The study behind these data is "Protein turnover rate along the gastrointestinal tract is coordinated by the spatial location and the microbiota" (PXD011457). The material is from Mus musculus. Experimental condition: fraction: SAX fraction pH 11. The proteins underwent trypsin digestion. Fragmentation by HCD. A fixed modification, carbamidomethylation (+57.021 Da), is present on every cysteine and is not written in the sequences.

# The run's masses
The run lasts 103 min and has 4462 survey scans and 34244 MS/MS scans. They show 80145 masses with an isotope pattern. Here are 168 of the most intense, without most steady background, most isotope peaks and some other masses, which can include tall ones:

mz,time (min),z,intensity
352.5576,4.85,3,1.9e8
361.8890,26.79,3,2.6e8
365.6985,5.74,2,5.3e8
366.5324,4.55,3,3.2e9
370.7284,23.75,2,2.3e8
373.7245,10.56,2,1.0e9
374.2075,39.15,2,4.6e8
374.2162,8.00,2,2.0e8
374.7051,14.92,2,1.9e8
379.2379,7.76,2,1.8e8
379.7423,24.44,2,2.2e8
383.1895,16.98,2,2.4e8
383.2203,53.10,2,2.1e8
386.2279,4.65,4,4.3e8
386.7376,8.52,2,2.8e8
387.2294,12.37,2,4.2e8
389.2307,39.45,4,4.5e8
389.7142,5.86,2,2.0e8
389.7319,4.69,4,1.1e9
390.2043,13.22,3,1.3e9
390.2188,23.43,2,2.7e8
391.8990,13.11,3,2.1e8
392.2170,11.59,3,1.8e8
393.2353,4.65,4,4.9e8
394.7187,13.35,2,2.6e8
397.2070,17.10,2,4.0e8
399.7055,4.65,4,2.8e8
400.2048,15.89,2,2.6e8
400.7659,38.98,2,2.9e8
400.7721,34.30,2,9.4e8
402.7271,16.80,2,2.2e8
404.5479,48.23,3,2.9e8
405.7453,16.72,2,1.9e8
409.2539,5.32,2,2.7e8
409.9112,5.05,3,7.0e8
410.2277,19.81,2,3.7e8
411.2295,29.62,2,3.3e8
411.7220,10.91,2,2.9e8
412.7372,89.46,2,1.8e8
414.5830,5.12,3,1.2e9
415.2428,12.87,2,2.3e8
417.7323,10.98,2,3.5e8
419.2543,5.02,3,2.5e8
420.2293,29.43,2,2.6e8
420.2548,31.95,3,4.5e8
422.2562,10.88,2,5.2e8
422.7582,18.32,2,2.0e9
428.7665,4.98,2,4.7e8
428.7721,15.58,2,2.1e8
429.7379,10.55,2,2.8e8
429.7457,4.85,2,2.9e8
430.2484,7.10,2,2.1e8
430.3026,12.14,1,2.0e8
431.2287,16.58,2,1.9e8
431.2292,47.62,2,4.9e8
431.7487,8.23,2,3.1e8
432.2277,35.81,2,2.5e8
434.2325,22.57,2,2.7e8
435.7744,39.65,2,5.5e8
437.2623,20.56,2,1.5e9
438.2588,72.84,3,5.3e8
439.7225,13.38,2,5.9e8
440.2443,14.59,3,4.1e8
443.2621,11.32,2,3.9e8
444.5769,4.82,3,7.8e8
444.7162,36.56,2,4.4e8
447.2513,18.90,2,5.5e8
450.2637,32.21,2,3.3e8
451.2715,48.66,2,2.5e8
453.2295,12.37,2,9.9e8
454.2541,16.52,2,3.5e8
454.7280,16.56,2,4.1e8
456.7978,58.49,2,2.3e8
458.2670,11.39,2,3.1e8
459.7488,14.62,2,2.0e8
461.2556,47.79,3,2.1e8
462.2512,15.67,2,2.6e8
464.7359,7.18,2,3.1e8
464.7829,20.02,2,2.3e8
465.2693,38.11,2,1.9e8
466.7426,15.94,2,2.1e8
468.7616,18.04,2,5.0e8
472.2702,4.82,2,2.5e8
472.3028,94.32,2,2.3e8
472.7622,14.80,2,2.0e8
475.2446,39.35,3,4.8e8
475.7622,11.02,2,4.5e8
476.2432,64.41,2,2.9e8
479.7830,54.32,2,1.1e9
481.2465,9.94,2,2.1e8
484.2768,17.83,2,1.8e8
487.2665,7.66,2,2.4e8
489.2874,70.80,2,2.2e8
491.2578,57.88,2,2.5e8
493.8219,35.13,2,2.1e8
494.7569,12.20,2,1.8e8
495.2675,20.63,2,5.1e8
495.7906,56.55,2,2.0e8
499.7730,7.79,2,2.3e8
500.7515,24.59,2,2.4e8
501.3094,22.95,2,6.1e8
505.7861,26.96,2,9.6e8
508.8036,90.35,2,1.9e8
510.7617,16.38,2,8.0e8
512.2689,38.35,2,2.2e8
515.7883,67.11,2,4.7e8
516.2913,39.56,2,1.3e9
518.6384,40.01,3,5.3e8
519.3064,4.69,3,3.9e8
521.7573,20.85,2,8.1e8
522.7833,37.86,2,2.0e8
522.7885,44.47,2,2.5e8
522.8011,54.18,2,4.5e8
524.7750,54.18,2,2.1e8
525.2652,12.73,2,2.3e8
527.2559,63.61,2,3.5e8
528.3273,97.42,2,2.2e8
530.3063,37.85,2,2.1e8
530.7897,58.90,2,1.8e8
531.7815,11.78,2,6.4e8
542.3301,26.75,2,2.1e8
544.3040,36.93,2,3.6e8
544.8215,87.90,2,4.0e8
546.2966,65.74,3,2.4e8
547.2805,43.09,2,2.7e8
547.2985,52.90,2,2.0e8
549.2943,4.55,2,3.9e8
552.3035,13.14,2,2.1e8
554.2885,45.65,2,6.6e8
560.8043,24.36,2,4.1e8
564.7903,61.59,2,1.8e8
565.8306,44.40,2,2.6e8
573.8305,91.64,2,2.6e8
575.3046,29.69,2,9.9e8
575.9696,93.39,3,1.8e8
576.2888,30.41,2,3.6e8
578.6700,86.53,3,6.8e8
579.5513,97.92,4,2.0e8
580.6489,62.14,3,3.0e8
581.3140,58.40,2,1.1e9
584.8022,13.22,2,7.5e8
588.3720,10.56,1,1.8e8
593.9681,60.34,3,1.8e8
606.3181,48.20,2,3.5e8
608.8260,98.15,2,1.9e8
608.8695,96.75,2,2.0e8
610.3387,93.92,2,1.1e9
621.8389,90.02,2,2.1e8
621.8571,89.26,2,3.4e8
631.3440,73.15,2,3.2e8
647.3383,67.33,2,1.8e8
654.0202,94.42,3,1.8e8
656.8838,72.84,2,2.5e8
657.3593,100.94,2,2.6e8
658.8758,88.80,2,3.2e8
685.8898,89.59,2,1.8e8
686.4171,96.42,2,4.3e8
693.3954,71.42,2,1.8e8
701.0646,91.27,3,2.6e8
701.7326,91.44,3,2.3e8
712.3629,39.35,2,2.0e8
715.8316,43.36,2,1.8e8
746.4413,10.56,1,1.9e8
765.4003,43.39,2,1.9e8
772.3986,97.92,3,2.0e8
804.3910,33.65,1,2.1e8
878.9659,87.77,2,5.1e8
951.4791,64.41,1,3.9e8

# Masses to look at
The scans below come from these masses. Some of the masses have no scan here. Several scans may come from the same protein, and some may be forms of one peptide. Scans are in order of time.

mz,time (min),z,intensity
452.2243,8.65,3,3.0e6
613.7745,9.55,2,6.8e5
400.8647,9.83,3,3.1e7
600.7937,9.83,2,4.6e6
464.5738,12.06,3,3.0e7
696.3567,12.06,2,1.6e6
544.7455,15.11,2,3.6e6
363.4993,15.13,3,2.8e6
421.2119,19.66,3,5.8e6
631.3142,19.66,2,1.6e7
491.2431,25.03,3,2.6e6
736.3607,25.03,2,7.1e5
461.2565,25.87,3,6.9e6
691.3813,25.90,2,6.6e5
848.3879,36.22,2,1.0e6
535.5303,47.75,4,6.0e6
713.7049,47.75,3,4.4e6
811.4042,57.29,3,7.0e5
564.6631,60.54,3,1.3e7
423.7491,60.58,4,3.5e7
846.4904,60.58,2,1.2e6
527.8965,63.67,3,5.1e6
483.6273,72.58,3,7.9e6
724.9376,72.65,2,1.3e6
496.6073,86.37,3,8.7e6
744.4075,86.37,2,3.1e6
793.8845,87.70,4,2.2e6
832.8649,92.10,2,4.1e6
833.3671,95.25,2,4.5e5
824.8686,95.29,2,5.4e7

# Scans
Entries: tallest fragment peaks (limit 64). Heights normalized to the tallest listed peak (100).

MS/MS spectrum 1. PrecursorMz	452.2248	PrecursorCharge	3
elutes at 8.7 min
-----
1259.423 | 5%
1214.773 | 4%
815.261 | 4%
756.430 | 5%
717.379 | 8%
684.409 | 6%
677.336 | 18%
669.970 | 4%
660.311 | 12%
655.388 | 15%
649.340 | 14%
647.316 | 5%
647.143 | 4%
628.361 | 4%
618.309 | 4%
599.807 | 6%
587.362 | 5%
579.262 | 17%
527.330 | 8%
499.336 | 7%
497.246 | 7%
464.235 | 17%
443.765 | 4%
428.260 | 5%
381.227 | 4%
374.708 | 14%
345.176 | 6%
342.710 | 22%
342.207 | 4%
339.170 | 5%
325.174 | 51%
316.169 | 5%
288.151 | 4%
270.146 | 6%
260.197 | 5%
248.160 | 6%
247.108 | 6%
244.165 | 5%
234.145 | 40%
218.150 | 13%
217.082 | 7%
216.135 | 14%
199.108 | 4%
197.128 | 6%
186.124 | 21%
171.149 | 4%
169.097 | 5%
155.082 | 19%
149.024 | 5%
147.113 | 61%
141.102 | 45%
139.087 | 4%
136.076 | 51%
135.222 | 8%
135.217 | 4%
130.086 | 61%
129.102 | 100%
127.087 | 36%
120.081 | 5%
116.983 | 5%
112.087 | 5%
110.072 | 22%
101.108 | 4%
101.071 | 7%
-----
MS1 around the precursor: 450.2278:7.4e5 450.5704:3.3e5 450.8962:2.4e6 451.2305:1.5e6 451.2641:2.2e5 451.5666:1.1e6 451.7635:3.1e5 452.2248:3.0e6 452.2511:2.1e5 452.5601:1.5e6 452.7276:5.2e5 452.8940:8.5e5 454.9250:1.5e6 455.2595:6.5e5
Best match: KRGDGYVDTESK (high, 90%)
Protein: Selenoprotein W (Selenow, P63300)
Fragment ions:
129.102  y1-H2O
130.086  y1-NH3
147.113  y1
136.076  imm(Y)
234.145  y2
677.336  b6
464.235  y4
579.262  y5
216.135  y2-H2O
649.340  a6
660.311  b6-NH3
497.246  b5-NH3
345.176  y3-H2O
112.087  imm(R-NH3)
339.170  b6^2
101.108  a1

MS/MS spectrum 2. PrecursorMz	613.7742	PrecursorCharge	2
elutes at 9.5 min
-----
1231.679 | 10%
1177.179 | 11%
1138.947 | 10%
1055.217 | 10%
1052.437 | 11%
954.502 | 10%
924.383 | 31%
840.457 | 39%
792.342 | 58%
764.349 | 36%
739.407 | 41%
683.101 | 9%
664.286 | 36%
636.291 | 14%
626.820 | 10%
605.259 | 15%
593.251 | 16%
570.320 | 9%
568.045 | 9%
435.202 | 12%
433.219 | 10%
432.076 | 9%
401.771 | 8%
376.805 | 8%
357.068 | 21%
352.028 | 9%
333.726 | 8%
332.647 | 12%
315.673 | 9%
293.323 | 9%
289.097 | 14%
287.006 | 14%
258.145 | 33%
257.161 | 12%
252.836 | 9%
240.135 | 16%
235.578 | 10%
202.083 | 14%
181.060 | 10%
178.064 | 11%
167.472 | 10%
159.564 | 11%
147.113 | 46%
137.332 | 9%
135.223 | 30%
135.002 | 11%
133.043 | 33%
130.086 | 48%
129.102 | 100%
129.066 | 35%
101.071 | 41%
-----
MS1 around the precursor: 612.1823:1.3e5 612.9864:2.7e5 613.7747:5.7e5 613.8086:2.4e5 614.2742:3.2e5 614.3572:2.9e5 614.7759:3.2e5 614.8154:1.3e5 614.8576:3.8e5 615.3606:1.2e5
Best match: RFECAQCQK (very high, 98%)
Protein: Transcription factor Sp2 (Sp2, Q9D2H6)
Fragment ions:
129.102  y1-H2O
792.342  b6
130.086  y1-NH3
147.113  y1
101.071  imm(Q)
764.349  a6
664.286  b5
133.043  imm(C(cam))
258.145  y2-NH3
593.251  b4
605.259  precursor-NH3^2
636.291  a5
435.202  y3
257.161  y2-H2O
332.647  b5^2
1052.437  y8-H2O
433.219  b3

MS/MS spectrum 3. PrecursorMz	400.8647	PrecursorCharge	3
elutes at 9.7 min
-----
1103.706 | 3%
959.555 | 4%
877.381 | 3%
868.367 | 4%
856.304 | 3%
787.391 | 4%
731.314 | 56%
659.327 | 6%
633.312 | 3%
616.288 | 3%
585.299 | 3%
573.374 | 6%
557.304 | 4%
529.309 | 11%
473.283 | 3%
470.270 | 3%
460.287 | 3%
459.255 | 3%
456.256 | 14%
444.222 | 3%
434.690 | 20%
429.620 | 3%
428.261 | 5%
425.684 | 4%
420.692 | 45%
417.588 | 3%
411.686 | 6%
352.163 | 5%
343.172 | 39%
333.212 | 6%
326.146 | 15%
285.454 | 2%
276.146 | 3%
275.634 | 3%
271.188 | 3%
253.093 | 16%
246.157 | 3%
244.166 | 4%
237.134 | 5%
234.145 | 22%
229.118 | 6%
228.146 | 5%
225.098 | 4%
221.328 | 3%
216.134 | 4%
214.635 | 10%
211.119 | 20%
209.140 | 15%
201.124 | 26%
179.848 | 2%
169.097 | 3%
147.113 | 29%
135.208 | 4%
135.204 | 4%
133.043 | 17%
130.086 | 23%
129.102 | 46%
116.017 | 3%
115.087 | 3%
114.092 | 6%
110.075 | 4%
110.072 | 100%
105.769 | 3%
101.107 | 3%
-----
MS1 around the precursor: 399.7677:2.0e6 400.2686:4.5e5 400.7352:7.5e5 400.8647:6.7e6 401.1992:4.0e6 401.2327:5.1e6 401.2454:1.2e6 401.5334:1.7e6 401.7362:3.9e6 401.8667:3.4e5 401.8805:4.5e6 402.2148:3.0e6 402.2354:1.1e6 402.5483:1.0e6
Best match: ARDLCDHVSK (very high, 99%)
Protein: Caspase-1 (Casp1, P29452)
Fragment ions:
110.072  imm(H)
731.314  b6
129.102  y1-H2O
343.172  b3
147.113  y1
201.124  internal DL-CO
130.086  y1-NH3
234.145  y2
211.119  b2-NH3
434.690  b7^2
133.043  imm(C(cam))
253.093  internal DH
209.140  internal HV-CO
326.146  b3-NH3
456.256  b4
333.212  y3
229.118  internal DL
228.146  b2
428.261  a4
237.134  internal HV
352.163  internal DHV
216.134  y2-H2O
868.367  b7
225.098  internal DH-CO
425.684  b7-H2O^2
101.107  imm(K)
585.299  y5
616.288  b5
470.270  y4

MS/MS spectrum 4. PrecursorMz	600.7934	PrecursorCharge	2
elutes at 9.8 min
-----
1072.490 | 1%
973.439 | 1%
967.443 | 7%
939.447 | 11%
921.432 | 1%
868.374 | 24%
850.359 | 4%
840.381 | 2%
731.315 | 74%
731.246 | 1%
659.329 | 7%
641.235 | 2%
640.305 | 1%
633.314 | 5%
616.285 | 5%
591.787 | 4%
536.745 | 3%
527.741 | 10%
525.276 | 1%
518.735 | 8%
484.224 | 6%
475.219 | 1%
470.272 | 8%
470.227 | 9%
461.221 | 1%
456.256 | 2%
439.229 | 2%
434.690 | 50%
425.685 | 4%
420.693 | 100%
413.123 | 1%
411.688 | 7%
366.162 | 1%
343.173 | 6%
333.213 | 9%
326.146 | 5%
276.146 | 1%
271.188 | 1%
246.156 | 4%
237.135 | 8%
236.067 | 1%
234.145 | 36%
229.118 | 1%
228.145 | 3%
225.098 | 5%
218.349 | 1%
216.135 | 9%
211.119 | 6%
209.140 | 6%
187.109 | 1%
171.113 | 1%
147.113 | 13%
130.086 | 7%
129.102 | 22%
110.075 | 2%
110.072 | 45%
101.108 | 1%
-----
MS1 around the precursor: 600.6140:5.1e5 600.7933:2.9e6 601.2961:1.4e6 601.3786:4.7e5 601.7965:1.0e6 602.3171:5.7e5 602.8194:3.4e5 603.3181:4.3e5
The same neutral mass as scan 3, at another charge and at about the same time. Recurring here: scan 3's b5, b6, b7, b7^2, y1, y2, y3 and y4.
Best match: ARDLCDHVSK (very high, 99%)
Protein: Caspase-1 (Casp1, P29452)
Fragment ions:
731.315  b6
434.690  b7^2
110.072  imm(H)
234.145  y2
868.374  b7
129.102  y1-H2O
147.113  y1
939.447  a8
527.741  b9^2
216.135  y2-H2O
333.213  y3
518.735  b9-H2O^2
237.135  internal HV
470.272  y4
967.443  b8
130.086  y1-NH3
209.140  internal HV-CO
484.224  b8^2
343.173  b3
211.119  b2-NH3
616.285  b5
326.146  b3-NH3
850.359  b7-H2O
591.787  precursor-H2O^2
425.685  b7-H2O^2
228.145  b2
456.256  b4
439.229  b4-NH3
840.381  a7
366.162  b6^2
475.219  b8-H2O^2
973.439  y8
187.109  internal VS
413.123  internal CDH
229.118  internal DL
101.108  imm(K)

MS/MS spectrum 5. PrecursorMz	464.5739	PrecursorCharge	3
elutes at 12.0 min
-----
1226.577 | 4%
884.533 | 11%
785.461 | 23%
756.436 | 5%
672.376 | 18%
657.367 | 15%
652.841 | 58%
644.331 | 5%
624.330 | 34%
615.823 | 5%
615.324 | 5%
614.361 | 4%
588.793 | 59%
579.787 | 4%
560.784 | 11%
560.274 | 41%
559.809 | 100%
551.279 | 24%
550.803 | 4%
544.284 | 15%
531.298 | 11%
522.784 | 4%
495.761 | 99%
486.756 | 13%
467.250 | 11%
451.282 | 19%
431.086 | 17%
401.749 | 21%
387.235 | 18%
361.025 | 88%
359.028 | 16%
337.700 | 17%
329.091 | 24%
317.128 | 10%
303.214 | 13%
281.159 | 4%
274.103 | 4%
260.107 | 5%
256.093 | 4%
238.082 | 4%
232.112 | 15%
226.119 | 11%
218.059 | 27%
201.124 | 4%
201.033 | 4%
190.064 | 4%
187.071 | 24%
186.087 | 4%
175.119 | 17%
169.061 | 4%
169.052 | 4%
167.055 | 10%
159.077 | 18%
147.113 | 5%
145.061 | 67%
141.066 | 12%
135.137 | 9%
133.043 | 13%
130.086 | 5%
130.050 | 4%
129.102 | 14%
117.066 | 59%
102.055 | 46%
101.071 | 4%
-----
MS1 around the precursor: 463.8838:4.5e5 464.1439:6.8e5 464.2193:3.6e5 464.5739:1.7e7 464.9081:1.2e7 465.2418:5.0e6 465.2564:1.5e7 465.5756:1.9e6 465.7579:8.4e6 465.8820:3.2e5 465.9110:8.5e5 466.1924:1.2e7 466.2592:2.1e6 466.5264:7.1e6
Best match: SGEGCVITRERK (very high, 99%)
Protein: Acid ceramidase (Asah1, Q9WV54)
Fragment ions:
559.809  y9^2
145.061  b2
117.066  a2
652.841  y11^2
102.055  imm(E)
624.330  y10^2
785.461  y6-NH3
401.749  y6^2
451.282  y7^2
672.376  y5-NH3
129.102  y1-H2O
133.043  imm(C(cam))
303.214  y2
884.533  y7-NH3
531.298  y8^2
317.128  internal GCV
615.823  y10-H2O^2+i
147.113  y1
615.324  y10-H2O^2
130.086  y1-NH3
644.331  y11-NH3^2
550.803  y9-H2O^2
256.093  b3-H2O
522.784  y8-NH3^2
274.103  b3

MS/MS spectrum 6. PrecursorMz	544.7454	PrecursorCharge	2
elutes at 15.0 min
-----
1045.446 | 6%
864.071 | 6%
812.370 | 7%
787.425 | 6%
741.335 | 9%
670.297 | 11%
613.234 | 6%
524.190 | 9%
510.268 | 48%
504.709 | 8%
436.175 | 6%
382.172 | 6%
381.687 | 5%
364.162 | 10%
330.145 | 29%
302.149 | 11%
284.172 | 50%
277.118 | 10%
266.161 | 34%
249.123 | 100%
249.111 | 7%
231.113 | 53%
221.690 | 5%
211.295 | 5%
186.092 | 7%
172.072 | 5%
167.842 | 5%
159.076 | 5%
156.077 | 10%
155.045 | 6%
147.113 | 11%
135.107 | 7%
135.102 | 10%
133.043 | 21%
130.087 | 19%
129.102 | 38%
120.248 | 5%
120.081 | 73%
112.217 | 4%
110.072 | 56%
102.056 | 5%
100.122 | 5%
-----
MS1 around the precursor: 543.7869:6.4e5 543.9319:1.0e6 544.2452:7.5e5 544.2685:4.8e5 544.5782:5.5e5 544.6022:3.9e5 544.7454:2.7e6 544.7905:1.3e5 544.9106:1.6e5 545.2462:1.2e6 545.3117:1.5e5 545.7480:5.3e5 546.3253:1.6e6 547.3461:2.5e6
Best match: EFAACPEHK (very high, 99%)
Protein: Caspase-1 (Casp1, P29452)
Fragment ions:
249.123  a2
120.081  imm(F)
110.072  imm(H)
284.172  y2
510.268  y4
129.102  y1-H2O
266.161  y2-H2O
330.145  b3-H2O
133.043  imm(C(cam))
130.087  y1-NH3
670.297  y5
147.113  y1
277.118  b2
364.162  internal PEH
741.335  y6
524.190  internal CPEH
812.370  y7
102.056  a1

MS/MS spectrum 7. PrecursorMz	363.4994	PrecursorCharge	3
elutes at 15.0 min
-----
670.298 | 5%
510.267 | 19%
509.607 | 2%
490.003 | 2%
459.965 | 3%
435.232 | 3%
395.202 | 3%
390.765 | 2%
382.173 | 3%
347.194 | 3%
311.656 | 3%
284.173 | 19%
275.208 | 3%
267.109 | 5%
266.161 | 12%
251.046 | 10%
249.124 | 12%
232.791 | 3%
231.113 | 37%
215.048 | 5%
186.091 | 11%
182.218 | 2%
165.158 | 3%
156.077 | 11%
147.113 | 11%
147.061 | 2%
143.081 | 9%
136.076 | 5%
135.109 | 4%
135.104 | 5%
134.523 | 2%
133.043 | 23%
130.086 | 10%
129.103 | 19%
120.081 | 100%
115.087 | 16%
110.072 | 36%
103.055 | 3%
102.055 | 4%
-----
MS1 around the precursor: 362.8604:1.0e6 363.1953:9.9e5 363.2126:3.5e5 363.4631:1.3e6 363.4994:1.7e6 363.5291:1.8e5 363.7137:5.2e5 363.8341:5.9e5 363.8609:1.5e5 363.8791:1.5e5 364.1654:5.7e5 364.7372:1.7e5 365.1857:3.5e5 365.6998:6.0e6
The same neutral mass as scan 6, at another charge and at about the same time. Recurring here: scan 6's y1, y2, y4 and y5.
Best match: EFAACPEHK (very high, 98%)
Protein: Caspase-1 (Casp1, P29452)
Fragment ions:
120.081  imm(F)
110.072  imm(H)
133.043  imm(C(cam))
129.103  y1-H2O
510.267  y4
284.173  y2
115.087  internal AA-CO
266.161  y2-H2O
249.124  a2
147.113  y1
130.086  y1-NH3
143.081  internal AA
267.109  internal EH
670.298  y5
102.055  a1
395.202  y3-H2O

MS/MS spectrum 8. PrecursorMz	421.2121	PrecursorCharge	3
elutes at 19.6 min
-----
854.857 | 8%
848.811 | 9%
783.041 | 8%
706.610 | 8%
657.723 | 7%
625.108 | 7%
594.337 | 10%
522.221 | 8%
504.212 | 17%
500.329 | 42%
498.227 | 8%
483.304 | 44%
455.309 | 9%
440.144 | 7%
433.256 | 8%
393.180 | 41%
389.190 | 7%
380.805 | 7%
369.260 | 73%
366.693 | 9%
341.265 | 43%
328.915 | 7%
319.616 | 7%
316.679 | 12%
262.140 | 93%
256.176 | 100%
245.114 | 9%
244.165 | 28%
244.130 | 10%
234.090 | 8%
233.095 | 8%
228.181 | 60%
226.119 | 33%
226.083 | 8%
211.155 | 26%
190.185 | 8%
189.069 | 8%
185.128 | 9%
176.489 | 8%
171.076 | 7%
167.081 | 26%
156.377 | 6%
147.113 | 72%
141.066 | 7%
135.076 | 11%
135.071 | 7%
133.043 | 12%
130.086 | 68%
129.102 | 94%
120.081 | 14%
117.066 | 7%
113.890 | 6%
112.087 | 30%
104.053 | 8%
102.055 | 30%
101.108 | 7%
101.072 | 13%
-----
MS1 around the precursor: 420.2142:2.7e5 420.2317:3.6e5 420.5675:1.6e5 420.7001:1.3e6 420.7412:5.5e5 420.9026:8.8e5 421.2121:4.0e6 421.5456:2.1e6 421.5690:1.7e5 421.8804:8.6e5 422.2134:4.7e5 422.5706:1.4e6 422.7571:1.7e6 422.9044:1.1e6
Best match: RVLNQEEMDK (very high, 99%)
Protein: Caspase-1 (Casp1, P29452)
Fragment ions:
256.176  b2
129.102  y1-H2O
262.140  y2
369.260  b3
147.113  y1
130.086  y1-NH3
228.181  a2
483.304  b4
341.265  a3
393.180  y3
102.055  imm(E)
112.087  imm(R-NH3)
504.212  y4-H2O
120.081  b2-NH3^2
101.072  imm(Q)
594.337  b5-NH3
244.130  y2-H2O
455.309  a4
245.114  y2-NH3
104.053  imm(M)
522.221  y4
101.108  imm(K)

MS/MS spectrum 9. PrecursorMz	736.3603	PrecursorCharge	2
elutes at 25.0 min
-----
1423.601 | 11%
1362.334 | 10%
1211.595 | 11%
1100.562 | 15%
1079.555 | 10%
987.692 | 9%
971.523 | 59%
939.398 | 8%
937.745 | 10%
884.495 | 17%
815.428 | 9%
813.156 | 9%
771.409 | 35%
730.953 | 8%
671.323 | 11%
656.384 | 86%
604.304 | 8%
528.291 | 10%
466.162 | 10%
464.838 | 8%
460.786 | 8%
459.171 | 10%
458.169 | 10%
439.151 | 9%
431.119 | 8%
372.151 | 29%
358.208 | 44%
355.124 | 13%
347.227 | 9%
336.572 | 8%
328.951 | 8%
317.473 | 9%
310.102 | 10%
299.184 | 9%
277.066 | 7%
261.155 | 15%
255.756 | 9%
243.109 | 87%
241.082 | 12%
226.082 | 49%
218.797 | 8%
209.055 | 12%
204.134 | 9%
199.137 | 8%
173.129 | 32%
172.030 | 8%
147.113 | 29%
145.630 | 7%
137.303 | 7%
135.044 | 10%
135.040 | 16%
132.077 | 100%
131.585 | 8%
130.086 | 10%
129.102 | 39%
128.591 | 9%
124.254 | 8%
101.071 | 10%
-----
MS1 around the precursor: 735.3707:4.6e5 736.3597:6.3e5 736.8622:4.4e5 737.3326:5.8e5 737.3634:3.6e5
Best match: NQEESIDARAPGGK (very high, 99%)
Protein: Protein flightless-1 homolog (Flii, Q9JJ28)
Fragment ions:
243.109  b2
656.384  y7
971.523  y10
226.082  b2-NH3
358.208  y4
129.102  y1-H2O
771.409  y8
147.113  y1
372.151  b3
884.495  y9
261.155  y3
1100.562  y11
355.124  b3-NH3
1211.595  y12-H2O
130.086  y1-NH3
101.071  imm(Q)
204.134  y2
299.184  internal ARA

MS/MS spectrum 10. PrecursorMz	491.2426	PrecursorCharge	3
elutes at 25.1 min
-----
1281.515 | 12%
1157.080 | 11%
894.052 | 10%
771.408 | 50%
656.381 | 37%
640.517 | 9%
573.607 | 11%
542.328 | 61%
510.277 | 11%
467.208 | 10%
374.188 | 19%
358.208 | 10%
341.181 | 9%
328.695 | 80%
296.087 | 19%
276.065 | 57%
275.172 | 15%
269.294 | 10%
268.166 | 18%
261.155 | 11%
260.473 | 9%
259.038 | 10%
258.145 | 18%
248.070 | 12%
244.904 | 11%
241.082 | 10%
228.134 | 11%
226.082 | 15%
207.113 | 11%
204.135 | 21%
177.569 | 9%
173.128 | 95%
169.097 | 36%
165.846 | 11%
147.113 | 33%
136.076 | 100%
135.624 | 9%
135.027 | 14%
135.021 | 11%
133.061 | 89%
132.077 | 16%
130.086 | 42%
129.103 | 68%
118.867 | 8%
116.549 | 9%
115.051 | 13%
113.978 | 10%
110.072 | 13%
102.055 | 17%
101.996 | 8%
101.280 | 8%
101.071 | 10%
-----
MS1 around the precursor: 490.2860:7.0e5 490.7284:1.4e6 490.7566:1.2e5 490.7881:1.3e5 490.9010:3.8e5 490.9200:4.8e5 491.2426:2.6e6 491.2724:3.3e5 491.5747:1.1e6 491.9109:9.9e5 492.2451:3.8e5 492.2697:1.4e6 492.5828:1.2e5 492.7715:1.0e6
Same neutral mass as scan 9, at another charge and at about the same time. The peaks in common include that scan's y1, y2, y3, y4, y7 and y8.
Best match: NQEESIDARAPGGK (high, 90%)
Protein: Protein flightless-1 homolog (Flii, Q9JJ28)
Fragment ions:
328.695  y7^2
129.103  y1-H2O
771.408  y8
130.086  y1-NH3
656.381  y7
147.113  y1
204.135  y2
102.055  imm(E)
226.082  b2-NH3
261.155  y3
358.208  y4
101.071  imm(Q)
341.181  y4-NH3

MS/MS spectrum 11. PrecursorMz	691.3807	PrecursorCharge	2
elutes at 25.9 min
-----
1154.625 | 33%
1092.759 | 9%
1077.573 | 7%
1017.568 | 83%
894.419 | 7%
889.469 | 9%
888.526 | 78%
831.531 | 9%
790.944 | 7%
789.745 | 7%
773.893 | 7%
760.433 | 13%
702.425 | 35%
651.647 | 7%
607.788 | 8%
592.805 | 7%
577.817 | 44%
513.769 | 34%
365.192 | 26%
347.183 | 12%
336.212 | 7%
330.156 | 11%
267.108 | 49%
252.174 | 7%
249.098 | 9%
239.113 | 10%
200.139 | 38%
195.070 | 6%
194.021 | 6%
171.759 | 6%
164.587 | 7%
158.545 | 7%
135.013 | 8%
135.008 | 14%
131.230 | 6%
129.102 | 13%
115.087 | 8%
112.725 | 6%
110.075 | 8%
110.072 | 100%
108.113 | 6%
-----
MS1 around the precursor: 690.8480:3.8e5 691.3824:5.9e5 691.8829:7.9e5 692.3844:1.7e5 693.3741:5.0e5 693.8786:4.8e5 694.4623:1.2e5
Best match: NIHESVSAQIRK (high, 90%)
Protein: Calcium/calmodulin-dependent protein kinase type 1D (Camk1d, Q8BW96)
Fragment ions:
110.072  imm(H)
1017.568  y9
888.526  y8
267.108  internal HE
577.817  y10^2
200.139  a2
702.425  y6
1154.625  y10
365.192  b3
129.102  y1-H2O
347.183  b3-H2O
239.113  internal HE-CO
249.098  internal HE-H2O

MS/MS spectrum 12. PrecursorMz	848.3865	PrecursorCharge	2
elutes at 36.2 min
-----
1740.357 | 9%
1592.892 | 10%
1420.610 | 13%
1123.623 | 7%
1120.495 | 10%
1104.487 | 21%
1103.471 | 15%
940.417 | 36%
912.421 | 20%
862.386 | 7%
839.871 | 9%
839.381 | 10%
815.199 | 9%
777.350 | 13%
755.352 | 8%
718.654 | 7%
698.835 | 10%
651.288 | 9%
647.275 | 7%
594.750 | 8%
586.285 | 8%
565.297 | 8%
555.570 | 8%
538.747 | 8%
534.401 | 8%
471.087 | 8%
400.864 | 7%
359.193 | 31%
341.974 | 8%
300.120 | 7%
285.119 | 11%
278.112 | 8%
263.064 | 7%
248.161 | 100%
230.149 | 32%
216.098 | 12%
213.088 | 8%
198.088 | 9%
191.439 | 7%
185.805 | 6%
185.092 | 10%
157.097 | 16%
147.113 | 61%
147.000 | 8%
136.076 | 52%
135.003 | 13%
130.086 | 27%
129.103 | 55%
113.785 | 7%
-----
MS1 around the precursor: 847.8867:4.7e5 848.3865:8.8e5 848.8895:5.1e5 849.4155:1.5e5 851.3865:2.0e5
Best match: SPDGRTYYYNTETK picked at isotope +1 (very high, 99%)
Protein: Pre-mRNA-processing factor 40 homolog A (Prpf40a, Q9R1C7)
Fragment ions:
248.161  y2
147.113  y1
129.103  y1-H2O
136.076  imm(Y)
940.417  b8
230.149  y2-H2O
359.193  y3-H2O
130.086  y1-NH3
912.421  a8
157.097  a2
1103.471  b9
777.350  b7
216.098  internal NT
839.381  precursor-NH3^2
185.092  b2
198.088  internal NT-H2O
213.088  internal PD
278.112  internal YN
755.352  y6
300.120  b3

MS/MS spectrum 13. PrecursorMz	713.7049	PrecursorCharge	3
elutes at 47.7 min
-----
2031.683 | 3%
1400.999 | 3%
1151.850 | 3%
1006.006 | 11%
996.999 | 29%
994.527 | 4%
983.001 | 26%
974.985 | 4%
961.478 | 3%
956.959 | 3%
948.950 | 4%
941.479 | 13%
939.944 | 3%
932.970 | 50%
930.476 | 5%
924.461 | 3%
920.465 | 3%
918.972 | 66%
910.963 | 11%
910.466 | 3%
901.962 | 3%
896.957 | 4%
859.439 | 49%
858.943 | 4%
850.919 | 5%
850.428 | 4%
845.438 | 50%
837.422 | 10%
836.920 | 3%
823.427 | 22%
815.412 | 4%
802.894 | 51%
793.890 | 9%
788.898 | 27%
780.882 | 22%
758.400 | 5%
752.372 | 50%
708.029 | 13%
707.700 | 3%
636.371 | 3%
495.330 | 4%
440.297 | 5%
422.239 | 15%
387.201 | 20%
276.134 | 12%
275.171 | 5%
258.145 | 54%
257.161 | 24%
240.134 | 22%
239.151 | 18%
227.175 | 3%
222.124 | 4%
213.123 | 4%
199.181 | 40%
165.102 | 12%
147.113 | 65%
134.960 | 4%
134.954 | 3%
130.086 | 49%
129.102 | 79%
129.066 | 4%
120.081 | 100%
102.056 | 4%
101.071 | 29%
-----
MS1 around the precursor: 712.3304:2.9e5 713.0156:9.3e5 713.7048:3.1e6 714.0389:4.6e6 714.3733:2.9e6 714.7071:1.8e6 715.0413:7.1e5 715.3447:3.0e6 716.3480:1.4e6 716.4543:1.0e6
Best match: IIGRCTGTATNSRDTIFQK (very high, 99%)
Protein: Protein kinase C delta type (Prkcd, P28867)
Fragment ions:
120.081  imm(F)
129.102  y1-H2O
147.113  y1
258.145  y2-NH3
802.894  b15^2
932.970  b17^2
752.372  b14^2
130.086  y1-NH3
859.439  b8
199.181  a2
996.999  b18^2
101.071  imm(Q)
257.161  y2-H2O
422.239  y3
708.029  precursor-NH3^3
276.134  internal FQ
793.890  b15-H2O^2
275.171  y2
850.919  b16-NH3^2
758.400  b7
930.476  b9
440.297  b4
850.428  b16-H2O^2
994.527  y8
227.175  b2
956.959  y17^2
707.700  precursor-H2O^3
636.371  y5
924.461  b17-NH3^2

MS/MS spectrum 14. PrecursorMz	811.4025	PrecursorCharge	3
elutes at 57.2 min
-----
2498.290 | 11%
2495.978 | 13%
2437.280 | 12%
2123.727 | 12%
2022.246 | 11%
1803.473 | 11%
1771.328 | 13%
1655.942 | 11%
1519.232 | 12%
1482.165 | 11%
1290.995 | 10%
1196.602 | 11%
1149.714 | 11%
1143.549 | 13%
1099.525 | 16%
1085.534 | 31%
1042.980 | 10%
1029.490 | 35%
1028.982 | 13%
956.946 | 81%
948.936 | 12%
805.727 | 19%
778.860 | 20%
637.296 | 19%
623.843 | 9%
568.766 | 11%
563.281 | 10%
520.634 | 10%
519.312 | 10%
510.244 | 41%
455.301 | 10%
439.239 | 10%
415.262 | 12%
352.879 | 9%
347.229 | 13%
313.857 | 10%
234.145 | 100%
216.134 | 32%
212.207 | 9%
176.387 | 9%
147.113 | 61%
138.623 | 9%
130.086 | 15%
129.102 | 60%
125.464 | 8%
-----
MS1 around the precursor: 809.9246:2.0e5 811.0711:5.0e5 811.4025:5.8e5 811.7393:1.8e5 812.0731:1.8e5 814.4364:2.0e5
Best match: RYTCEQAARHPWIAGDTALSK picked at isotope +1 (high, 90%)
Protein: Calcium/calmodulin-dependent protein kinase type 1D (Camk1d, Q8BW96)
Fragment ions:
234.145  y2
956.946  b16^2
147.113  y1
129.102  y1-H2O
216.134  y2-H2O
778.860  b12^2
637.296  b10^2
1099.525  b19^2
130.086  y1-NH3
347.229  y3
568.766  b9^2
1042.980  b18^2
519.312  y5

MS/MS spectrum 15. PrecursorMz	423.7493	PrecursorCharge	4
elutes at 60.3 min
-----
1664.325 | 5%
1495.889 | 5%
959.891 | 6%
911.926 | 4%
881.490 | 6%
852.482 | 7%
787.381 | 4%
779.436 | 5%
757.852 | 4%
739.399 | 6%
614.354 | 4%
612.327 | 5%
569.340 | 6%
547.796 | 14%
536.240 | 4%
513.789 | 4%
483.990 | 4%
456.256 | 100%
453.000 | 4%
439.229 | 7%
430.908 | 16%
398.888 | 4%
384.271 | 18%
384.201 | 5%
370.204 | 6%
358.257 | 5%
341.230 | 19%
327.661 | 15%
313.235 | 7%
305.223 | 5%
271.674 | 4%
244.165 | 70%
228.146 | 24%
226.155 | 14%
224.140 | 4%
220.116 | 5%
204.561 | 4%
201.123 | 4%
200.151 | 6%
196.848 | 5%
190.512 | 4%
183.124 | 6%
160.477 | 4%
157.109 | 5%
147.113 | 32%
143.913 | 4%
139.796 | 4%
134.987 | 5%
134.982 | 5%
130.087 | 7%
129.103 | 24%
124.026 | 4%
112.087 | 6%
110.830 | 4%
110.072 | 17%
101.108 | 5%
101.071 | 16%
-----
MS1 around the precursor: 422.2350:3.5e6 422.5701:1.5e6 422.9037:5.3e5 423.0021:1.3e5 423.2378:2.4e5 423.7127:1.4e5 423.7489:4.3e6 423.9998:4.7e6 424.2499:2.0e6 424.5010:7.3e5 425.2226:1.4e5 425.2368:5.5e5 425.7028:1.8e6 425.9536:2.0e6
Best match: RALDLTMRHQILPK (very high, 99%)
Protein: Cytochrome b-c1 complex subunit 7 (Uqcrb, Q9D855)
Fragment ions:
456.256  b4
244.165  y2
147.113  y1
228.146  b2
129.103  y1-H2O
341.230  b3
110.072  imm(H)
101.071  imm(Q)
226.155  y2-H2O
547.796  b9^2
439.229  b4-NH3
313.235  a3
130.087  y1-NH3
112.087  imm(R-NH3)
200.151  a2
569.340  b5
101.108  imm(K)
220.116  b4-NH3^2

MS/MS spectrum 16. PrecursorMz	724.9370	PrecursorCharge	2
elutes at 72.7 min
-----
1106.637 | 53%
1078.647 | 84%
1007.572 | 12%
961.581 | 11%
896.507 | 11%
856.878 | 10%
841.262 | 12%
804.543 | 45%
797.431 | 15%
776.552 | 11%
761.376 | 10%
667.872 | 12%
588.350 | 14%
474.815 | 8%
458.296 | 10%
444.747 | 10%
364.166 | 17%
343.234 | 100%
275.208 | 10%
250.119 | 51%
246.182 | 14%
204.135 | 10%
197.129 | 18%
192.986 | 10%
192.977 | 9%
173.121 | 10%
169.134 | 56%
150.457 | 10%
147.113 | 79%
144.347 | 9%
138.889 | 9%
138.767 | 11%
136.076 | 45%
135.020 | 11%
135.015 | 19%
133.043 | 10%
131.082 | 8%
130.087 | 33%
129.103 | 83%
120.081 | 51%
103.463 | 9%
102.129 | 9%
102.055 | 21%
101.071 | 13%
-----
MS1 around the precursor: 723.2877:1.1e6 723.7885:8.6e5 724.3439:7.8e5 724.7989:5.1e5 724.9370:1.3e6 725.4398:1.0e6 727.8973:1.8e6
Best match: [Acetyl]-MEPLRKPLVPVK (high, 90%)
Protein: Sulfotransferase (Sult1a1, E9QNL5)
Fragment ions:
343.234  y3
1078.647  a9
129.103  y1-H2O
147.113  y1
1106.637  b9
130.087  y1-NH3
102.055  imm(E)
797.431  b6
246.182  y2
1007.572  b8

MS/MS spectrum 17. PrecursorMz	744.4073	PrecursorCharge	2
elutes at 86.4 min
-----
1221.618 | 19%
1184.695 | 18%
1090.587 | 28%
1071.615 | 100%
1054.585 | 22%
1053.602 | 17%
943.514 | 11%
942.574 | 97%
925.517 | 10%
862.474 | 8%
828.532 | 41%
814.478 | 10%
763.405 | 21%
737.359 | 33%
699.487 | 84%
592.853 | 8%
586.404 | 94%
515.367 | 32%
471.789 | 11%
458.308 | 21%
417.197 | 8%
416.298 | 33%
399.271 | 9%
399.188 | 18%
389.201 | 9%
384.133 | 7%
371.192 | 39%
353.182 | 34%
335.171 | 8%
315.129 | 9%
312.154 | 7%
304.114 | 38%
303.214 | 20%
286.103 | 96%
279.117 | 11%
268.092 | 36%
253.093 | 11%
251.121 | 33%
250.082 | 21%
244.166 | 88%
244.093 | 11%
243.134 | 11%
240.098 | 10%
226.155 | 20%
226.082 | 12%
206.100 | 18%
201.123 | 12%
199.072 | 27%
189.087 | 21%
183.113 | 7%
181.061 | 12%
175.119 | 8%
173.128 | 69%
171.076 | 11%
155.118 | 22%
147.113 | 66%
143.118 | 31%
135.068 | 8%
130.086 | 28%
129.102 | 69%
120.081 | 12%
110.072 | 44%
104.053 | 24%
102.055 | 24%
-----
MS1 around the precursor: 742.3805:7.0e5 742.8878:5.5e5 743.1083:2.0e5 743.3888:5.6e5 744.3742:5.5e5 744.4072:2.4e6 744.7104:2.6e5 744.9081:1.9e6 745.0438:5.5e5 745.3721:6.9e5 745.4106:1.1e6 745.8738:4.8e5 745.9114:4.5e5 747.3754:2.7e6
Best match: ESSIENEIAVLRK (very high, 99%)
Protein: Calcium/calmodulin-dependent protein kinase type 1D (Camk1d, Q8BW96)
Fragment ions:
1071.615  y9
942.574  y8
286.103  b3-H2O
586.404  y5
699.487  y6
129.102  y1-H2O
173.128  internal SI-CO
147.113  y1
828.532  y7
304.114  b3
416.298  y3
515.367  y4
130.086  y1-NH3
199.072  b2-H2O
102.055  a1
1054.585  y9-NH3
189.087  a2
303.214  y2
1184.695  y10
399.188  b4-H2O
1053.602  y9-H2O
226.082  internal EN-H2O
201.123  internal SI
471.789  y8^2
244.093  internal EN
243.134  internal IE
389.201  a4
399.271  y3-NH3
592.853  y10^2
417.197  b4
183.113  internal SI-H2O

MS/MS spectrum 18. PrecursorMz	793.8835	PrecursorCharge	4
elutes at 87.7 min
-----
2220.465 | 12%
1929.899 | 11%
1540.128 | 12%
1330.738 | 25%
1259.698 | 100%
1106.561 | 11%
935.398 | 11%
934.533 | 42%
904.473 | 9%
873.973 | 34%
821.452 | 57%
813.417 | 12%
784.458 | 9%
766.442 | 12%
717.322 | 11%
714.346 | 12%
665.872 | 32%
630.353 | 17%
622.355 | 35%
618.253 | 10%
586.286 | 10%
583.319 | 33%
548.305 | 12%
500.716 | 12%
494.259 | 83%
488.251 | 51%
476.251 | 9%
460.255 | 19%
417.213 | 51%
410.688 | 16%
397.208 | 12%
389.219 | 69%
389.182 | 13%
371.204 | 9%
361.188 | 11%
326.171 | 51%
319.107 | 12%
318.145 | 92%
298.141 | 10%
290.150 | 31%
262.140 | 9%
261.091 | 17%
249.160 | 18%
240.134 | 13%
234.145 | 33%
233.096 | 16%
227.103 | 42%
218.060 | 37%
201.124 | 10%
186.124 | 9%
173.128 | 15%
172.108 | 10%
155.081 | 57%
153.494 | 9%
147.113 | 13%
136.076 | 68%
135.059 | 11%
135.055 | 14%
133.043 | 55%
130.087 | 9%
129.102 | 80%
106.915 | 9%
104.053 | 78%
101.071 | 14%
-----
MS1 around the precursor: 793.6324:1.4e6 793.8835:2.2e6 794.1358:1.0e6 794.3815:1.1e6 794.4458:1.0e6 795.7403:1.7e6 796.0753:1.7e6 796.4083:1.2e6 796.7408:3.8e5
Best match: MEGKGDVMSTACGTPGYVAPEVLAQKPYSK picked at isotope +1 (high, 90%)
Protein: Calcium/calmodulin-dependent protein kinase type 1D (Camk1d, Q8BW96)
Fragment ions:
1259.698  y11
318.145  internal PGY
494.259  y4
129.102  y1-H2O
104.053  imm(M)
389.219  internal KPY
136.076  imm(Y)
155.081  internal PG
821.452  y7
133.043  imm(C(cam))
326.171  internal PEV
417.213  internal PGYV
488.251  internal PGYVA
934.533  y8
227.103  internal PE
218.060  internal CG
622.355  y5
873.973  y16^2
234.145  y2
665.872  y12^2
1330.738  y12
261.091  b2
630.353  y11^2
233.096  a2
101.071  imm(Q)
147.113  y1
319.107  internal CGT
397.208  y3
717.322  b7
935.398  b9
618.253  b6
298.141  internal APE
476.251  y4-H2O
130.087  y1-NH3
186.124  internal GK

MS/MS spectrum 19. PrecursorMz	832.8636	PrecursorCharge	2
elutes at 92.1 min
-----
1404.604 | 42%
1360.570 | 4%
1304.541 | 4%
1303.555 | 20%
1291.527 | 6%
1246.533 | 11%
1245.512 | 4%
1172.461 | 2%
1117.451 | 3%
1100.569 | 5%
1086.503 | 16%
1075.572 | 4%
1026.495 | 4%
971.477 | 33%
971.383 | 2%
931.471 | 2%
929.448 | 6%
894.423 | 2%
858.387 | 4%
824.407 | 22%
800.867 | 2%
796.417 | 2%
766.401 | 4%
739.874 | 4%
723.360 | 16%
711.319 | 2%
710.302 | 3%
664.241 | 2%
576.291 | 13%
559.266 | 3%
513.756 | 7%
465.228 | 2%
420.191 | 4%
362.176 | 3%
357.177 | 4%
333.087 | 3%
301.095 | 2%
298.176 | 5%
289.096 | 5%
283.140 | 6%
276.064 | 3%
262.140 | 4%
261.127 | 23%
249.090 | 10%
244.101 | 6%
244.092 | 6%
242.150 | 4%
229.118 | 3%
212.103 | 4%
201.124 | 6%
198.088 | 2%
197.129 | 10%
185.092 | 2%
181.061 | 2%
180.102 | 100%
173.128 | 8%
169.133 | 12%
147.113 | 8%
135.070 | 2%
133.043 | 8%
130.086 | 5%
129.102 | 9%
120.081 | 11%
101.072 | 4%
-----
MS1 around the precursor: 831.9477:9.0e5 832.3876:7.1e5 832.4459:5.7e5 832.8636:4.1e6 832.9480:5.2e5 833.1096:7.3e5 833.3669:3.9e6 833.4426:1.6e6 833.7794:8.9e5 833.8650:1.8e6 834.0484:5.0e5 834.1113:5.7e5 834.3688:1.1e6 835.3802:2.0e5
Best match: LM[Oxidation]TGCDFTFRCQI (low, 50%); IM[Oxidation]TGCDFTFRCQI (low, 50%)
Leucine and isoleucine cannot be told apart here.
Protein: Sulfotransferase (Sult1a1, E9QNL5)
Fragment ions, taking the likeliest candidate:
1404.604  y11
971.477  y7
261.127  b2
824.407  y6
1303.555  y10
723.360  y5
1086.503  y8
576.291  y4
1246.533  y9
120.081  imm(F)
197.129  b2-CH4SO
249.090  internal M[Oxidation]T
133.043  imm(C(cam))
298.176  b3-CH4SO
289.096  internal CQ
101.072  imm(Q)
242.150  y2-H2O
420.191  y3
559.266  y4-NH3
276.064  internal CD
362.176  b3
333.087  internal GCD
800.867  precursor-CH4SO^2

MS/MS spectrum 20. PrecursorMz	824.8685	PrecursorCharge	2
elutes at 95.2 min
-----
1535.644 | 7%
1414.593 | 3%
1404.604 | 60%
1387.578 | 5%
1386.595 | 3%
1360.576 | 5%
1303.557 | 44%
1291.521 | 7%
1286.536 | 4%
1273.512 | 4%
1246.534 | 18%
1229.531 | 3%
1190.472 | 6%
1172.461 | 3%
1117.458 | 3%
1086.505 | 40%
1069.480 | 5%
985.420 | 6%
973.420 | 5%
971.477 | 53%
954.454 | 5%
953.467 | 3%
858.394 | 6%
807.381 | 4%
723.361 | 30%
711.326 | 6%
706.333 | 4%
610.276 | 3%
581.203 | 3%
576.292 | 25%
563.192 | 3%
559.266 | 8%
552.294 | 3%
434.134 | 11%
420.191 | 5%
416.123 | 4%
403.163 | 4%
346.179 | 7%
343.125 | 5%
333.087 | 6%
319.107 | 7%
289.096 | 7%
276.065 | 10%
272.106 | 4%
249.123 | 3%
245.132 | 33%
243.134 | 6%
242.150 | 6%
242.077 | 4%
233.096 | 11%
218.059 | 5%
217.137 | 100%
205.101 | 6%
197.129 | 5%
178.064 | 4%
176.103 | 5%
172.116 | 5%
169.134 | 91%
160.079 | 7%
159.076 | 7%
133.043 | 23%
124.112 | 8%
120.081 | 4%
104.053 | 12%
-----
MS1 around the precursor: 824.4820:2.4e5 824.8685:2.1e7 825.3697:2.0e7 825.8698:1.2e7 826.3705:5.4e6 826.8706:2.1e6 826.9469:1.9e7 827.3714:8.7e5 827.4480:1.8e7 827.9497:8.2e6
Best match: LMTGCDFTFRCQI (low, 50%); IMTGCDFTFRCQI (low, 50%)
Leucine and isoleucine cannot be told apart here.
Protein: Sulfotransferase (Sult1a1, E9QNL5)
Fragment ions, taking the likeliest candidate:
217.137  a2
1404.604  y11
971.477  y7
1303.557  y10
1086.505  y8
245.132  b2
723.361  y5
576.292  y4
133.043  imm(C(cam))
1246.534  y9
104.053  imm(M)
434.134  internal TGCD
233.096  internal MT
276.065  internal CD
559.266  y4-NH3
1535.644  y12
319.107  internal TGC
289.096  internal CQ
159.076  internal TG
346.179  b3
242.150  y2-H2O
333.087  internal GCD
205.101  internal MT-CO
243.134  y2-NH3
218.059  internal GC
420.191  y3
1387.578  y11-NH3
954.454  y7-NH3
1069.480  y8-NH3
120.081  imm(F)
807.381  y6-NH3
706.333  y5-NH3
403.163  y3-NH3
1286.536  y10-NH3
249.123  internal FT
953.467  y7-H2O
1386.595  y11-H2O
552.294  internal FTFR

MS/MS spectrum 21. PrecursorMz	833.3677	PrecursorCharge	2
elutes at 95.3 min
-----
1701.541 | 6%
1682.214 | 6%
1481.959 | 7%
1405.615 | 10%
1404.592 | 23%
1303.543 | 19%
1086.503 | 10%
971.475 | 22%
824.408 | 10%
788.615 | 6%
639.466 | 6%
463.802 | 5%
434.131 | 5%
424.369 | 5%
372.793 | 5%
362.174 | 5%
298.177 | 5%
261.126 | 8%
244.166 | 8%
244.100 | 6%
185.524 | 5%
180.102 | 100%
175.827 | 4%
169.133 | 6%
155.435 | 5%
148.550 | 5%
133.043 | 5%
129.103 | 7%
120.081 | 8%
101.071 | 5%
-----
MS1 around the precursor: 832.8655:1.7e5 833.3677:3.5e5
Best match: IM[Oxidation]TGCDFTFRCQI picked at isotope +1 (low, 60%); LM[Oxidation]TGCDFTFRCQI picked at isotope +1 (very low, 30%)
Leucine and isoleucine cannot be told apart here.
Protein: Sulfotransferase (Sult1a1, E9QNL5)
Fragment ions, taking the likeliest candidate:
1404.592  y11
971.475  y7
1303.543  y10
824.408  y6
1086.503  y8
261.126  b2
120.081  imm(F)
133.043  imm(C(cam))
101.071  imm(Q)
362.174  b3
434.131  internal TGCD
298.177  b3-CH4SO

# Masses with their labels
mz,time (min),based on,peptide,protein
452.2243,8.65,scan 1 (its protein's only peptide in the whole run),KRGDGYVDTESK,Selenow (rests on one peptide)
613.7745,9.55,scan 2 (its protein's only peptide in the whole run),RFECAQCQK,Sp2 (rests on one peptide)
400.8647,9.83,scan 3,ARDLCDHVSK,Casp1
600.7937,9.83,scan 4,ARDLCDHVSK,Casp1
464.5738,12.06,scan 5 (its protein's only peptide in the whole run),SGEGCVITRERK,Asah1 (rests on one peptide)
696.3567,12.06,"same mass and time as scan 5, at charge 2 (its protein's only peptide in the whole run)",SGEGCVITRERK,Asah1 (rests on one peptide)
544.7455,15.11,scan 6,EFAACPEHK,Casp1
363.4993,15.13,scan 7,EFAACPEHK,Casp1
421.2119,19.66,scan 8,RVLNQEEMDK,Casp1
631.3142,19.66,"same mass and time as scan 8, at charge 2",RVLNQEEMDK,Casp1
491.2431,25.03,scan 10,NQEESIDARAPGGK,Flii
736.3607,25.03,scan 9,NQEESIDARAPGGK,Flii
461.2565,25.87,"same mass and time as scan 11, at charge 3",NIHESVSAQIRK,Camk1d
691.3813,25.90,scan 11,NIHESVSAQIRK,Camk1d
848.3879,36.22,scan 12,SPDGRTYYYNTETK picked at isotope +1,Prpf40a
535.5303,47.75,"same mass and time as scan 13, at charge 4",IIGRCTGTATNSRDTIFQK,Prkcd
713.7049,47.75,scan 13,IIGRCTGTATNSRDTIFQK,Prkcd
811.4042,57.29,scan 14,RYTCEQAARHPWIAGDTALSK picked at isotope +1,Camk1d
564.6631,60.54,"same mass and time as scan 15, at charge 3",RALDLTMRHQILPK,Uqcrb
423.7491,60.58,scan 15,RALDLTMRHQILPK,Uqcrb
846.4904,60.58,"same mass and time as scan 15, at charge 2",RALDLTMRHQILPK,Uqcrb
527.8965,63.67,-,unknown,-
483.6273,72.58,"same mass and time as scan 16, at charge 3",[Acetyl]-MEPLRKPLVPVK,Sult1a1
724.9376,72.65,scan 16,[Acetyl]-MEPLRKPLVPVK,Sult1a1
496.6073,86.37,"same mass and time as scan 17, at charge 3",ESSIENEIAVLRK,Camk1d
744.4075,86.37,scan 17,ESSIENEIAVLRK,Camk1d
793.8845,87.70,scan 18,MEGKGDVMSTACGTPGYVAPEVLAQKPYSK picked at isotope +1,Camk1d
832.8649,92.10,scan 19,LM[Oxidation]TGCDFTFRCQI (I or L uncertain),Sult1a1
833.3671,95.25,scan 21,IM[Oxidation]TGCDFTFRCQI picked at isotope +1 (I or L uncertain),Sult1a1
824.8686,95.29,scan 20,LMTGCDFTFRCQI (I or L uncertain),Sult1a1

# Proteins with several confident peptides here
- Scans 3, 4, 6, 7 and 8: 3 peptides of Caspase-1 (Casp1, P29452). These scans cover residues 33-42, 54-63 and 216-224 of its 402 residues.
- Scans 11, 14, 17 and 18: 4 peptides of Calcium/calmodulin-dependent protein kinase type 1D (Camk1d, Q8BW96). These scans cover residues 63-75, 171-200 and 267-299 of its 385 residues.
- Scans 16, 19, 20 and 21: 3 peptides of Sulfotransferase (Sult1a1, E9QNL5). These scans cover residues 8-19 and 286-298 of its 298 residues.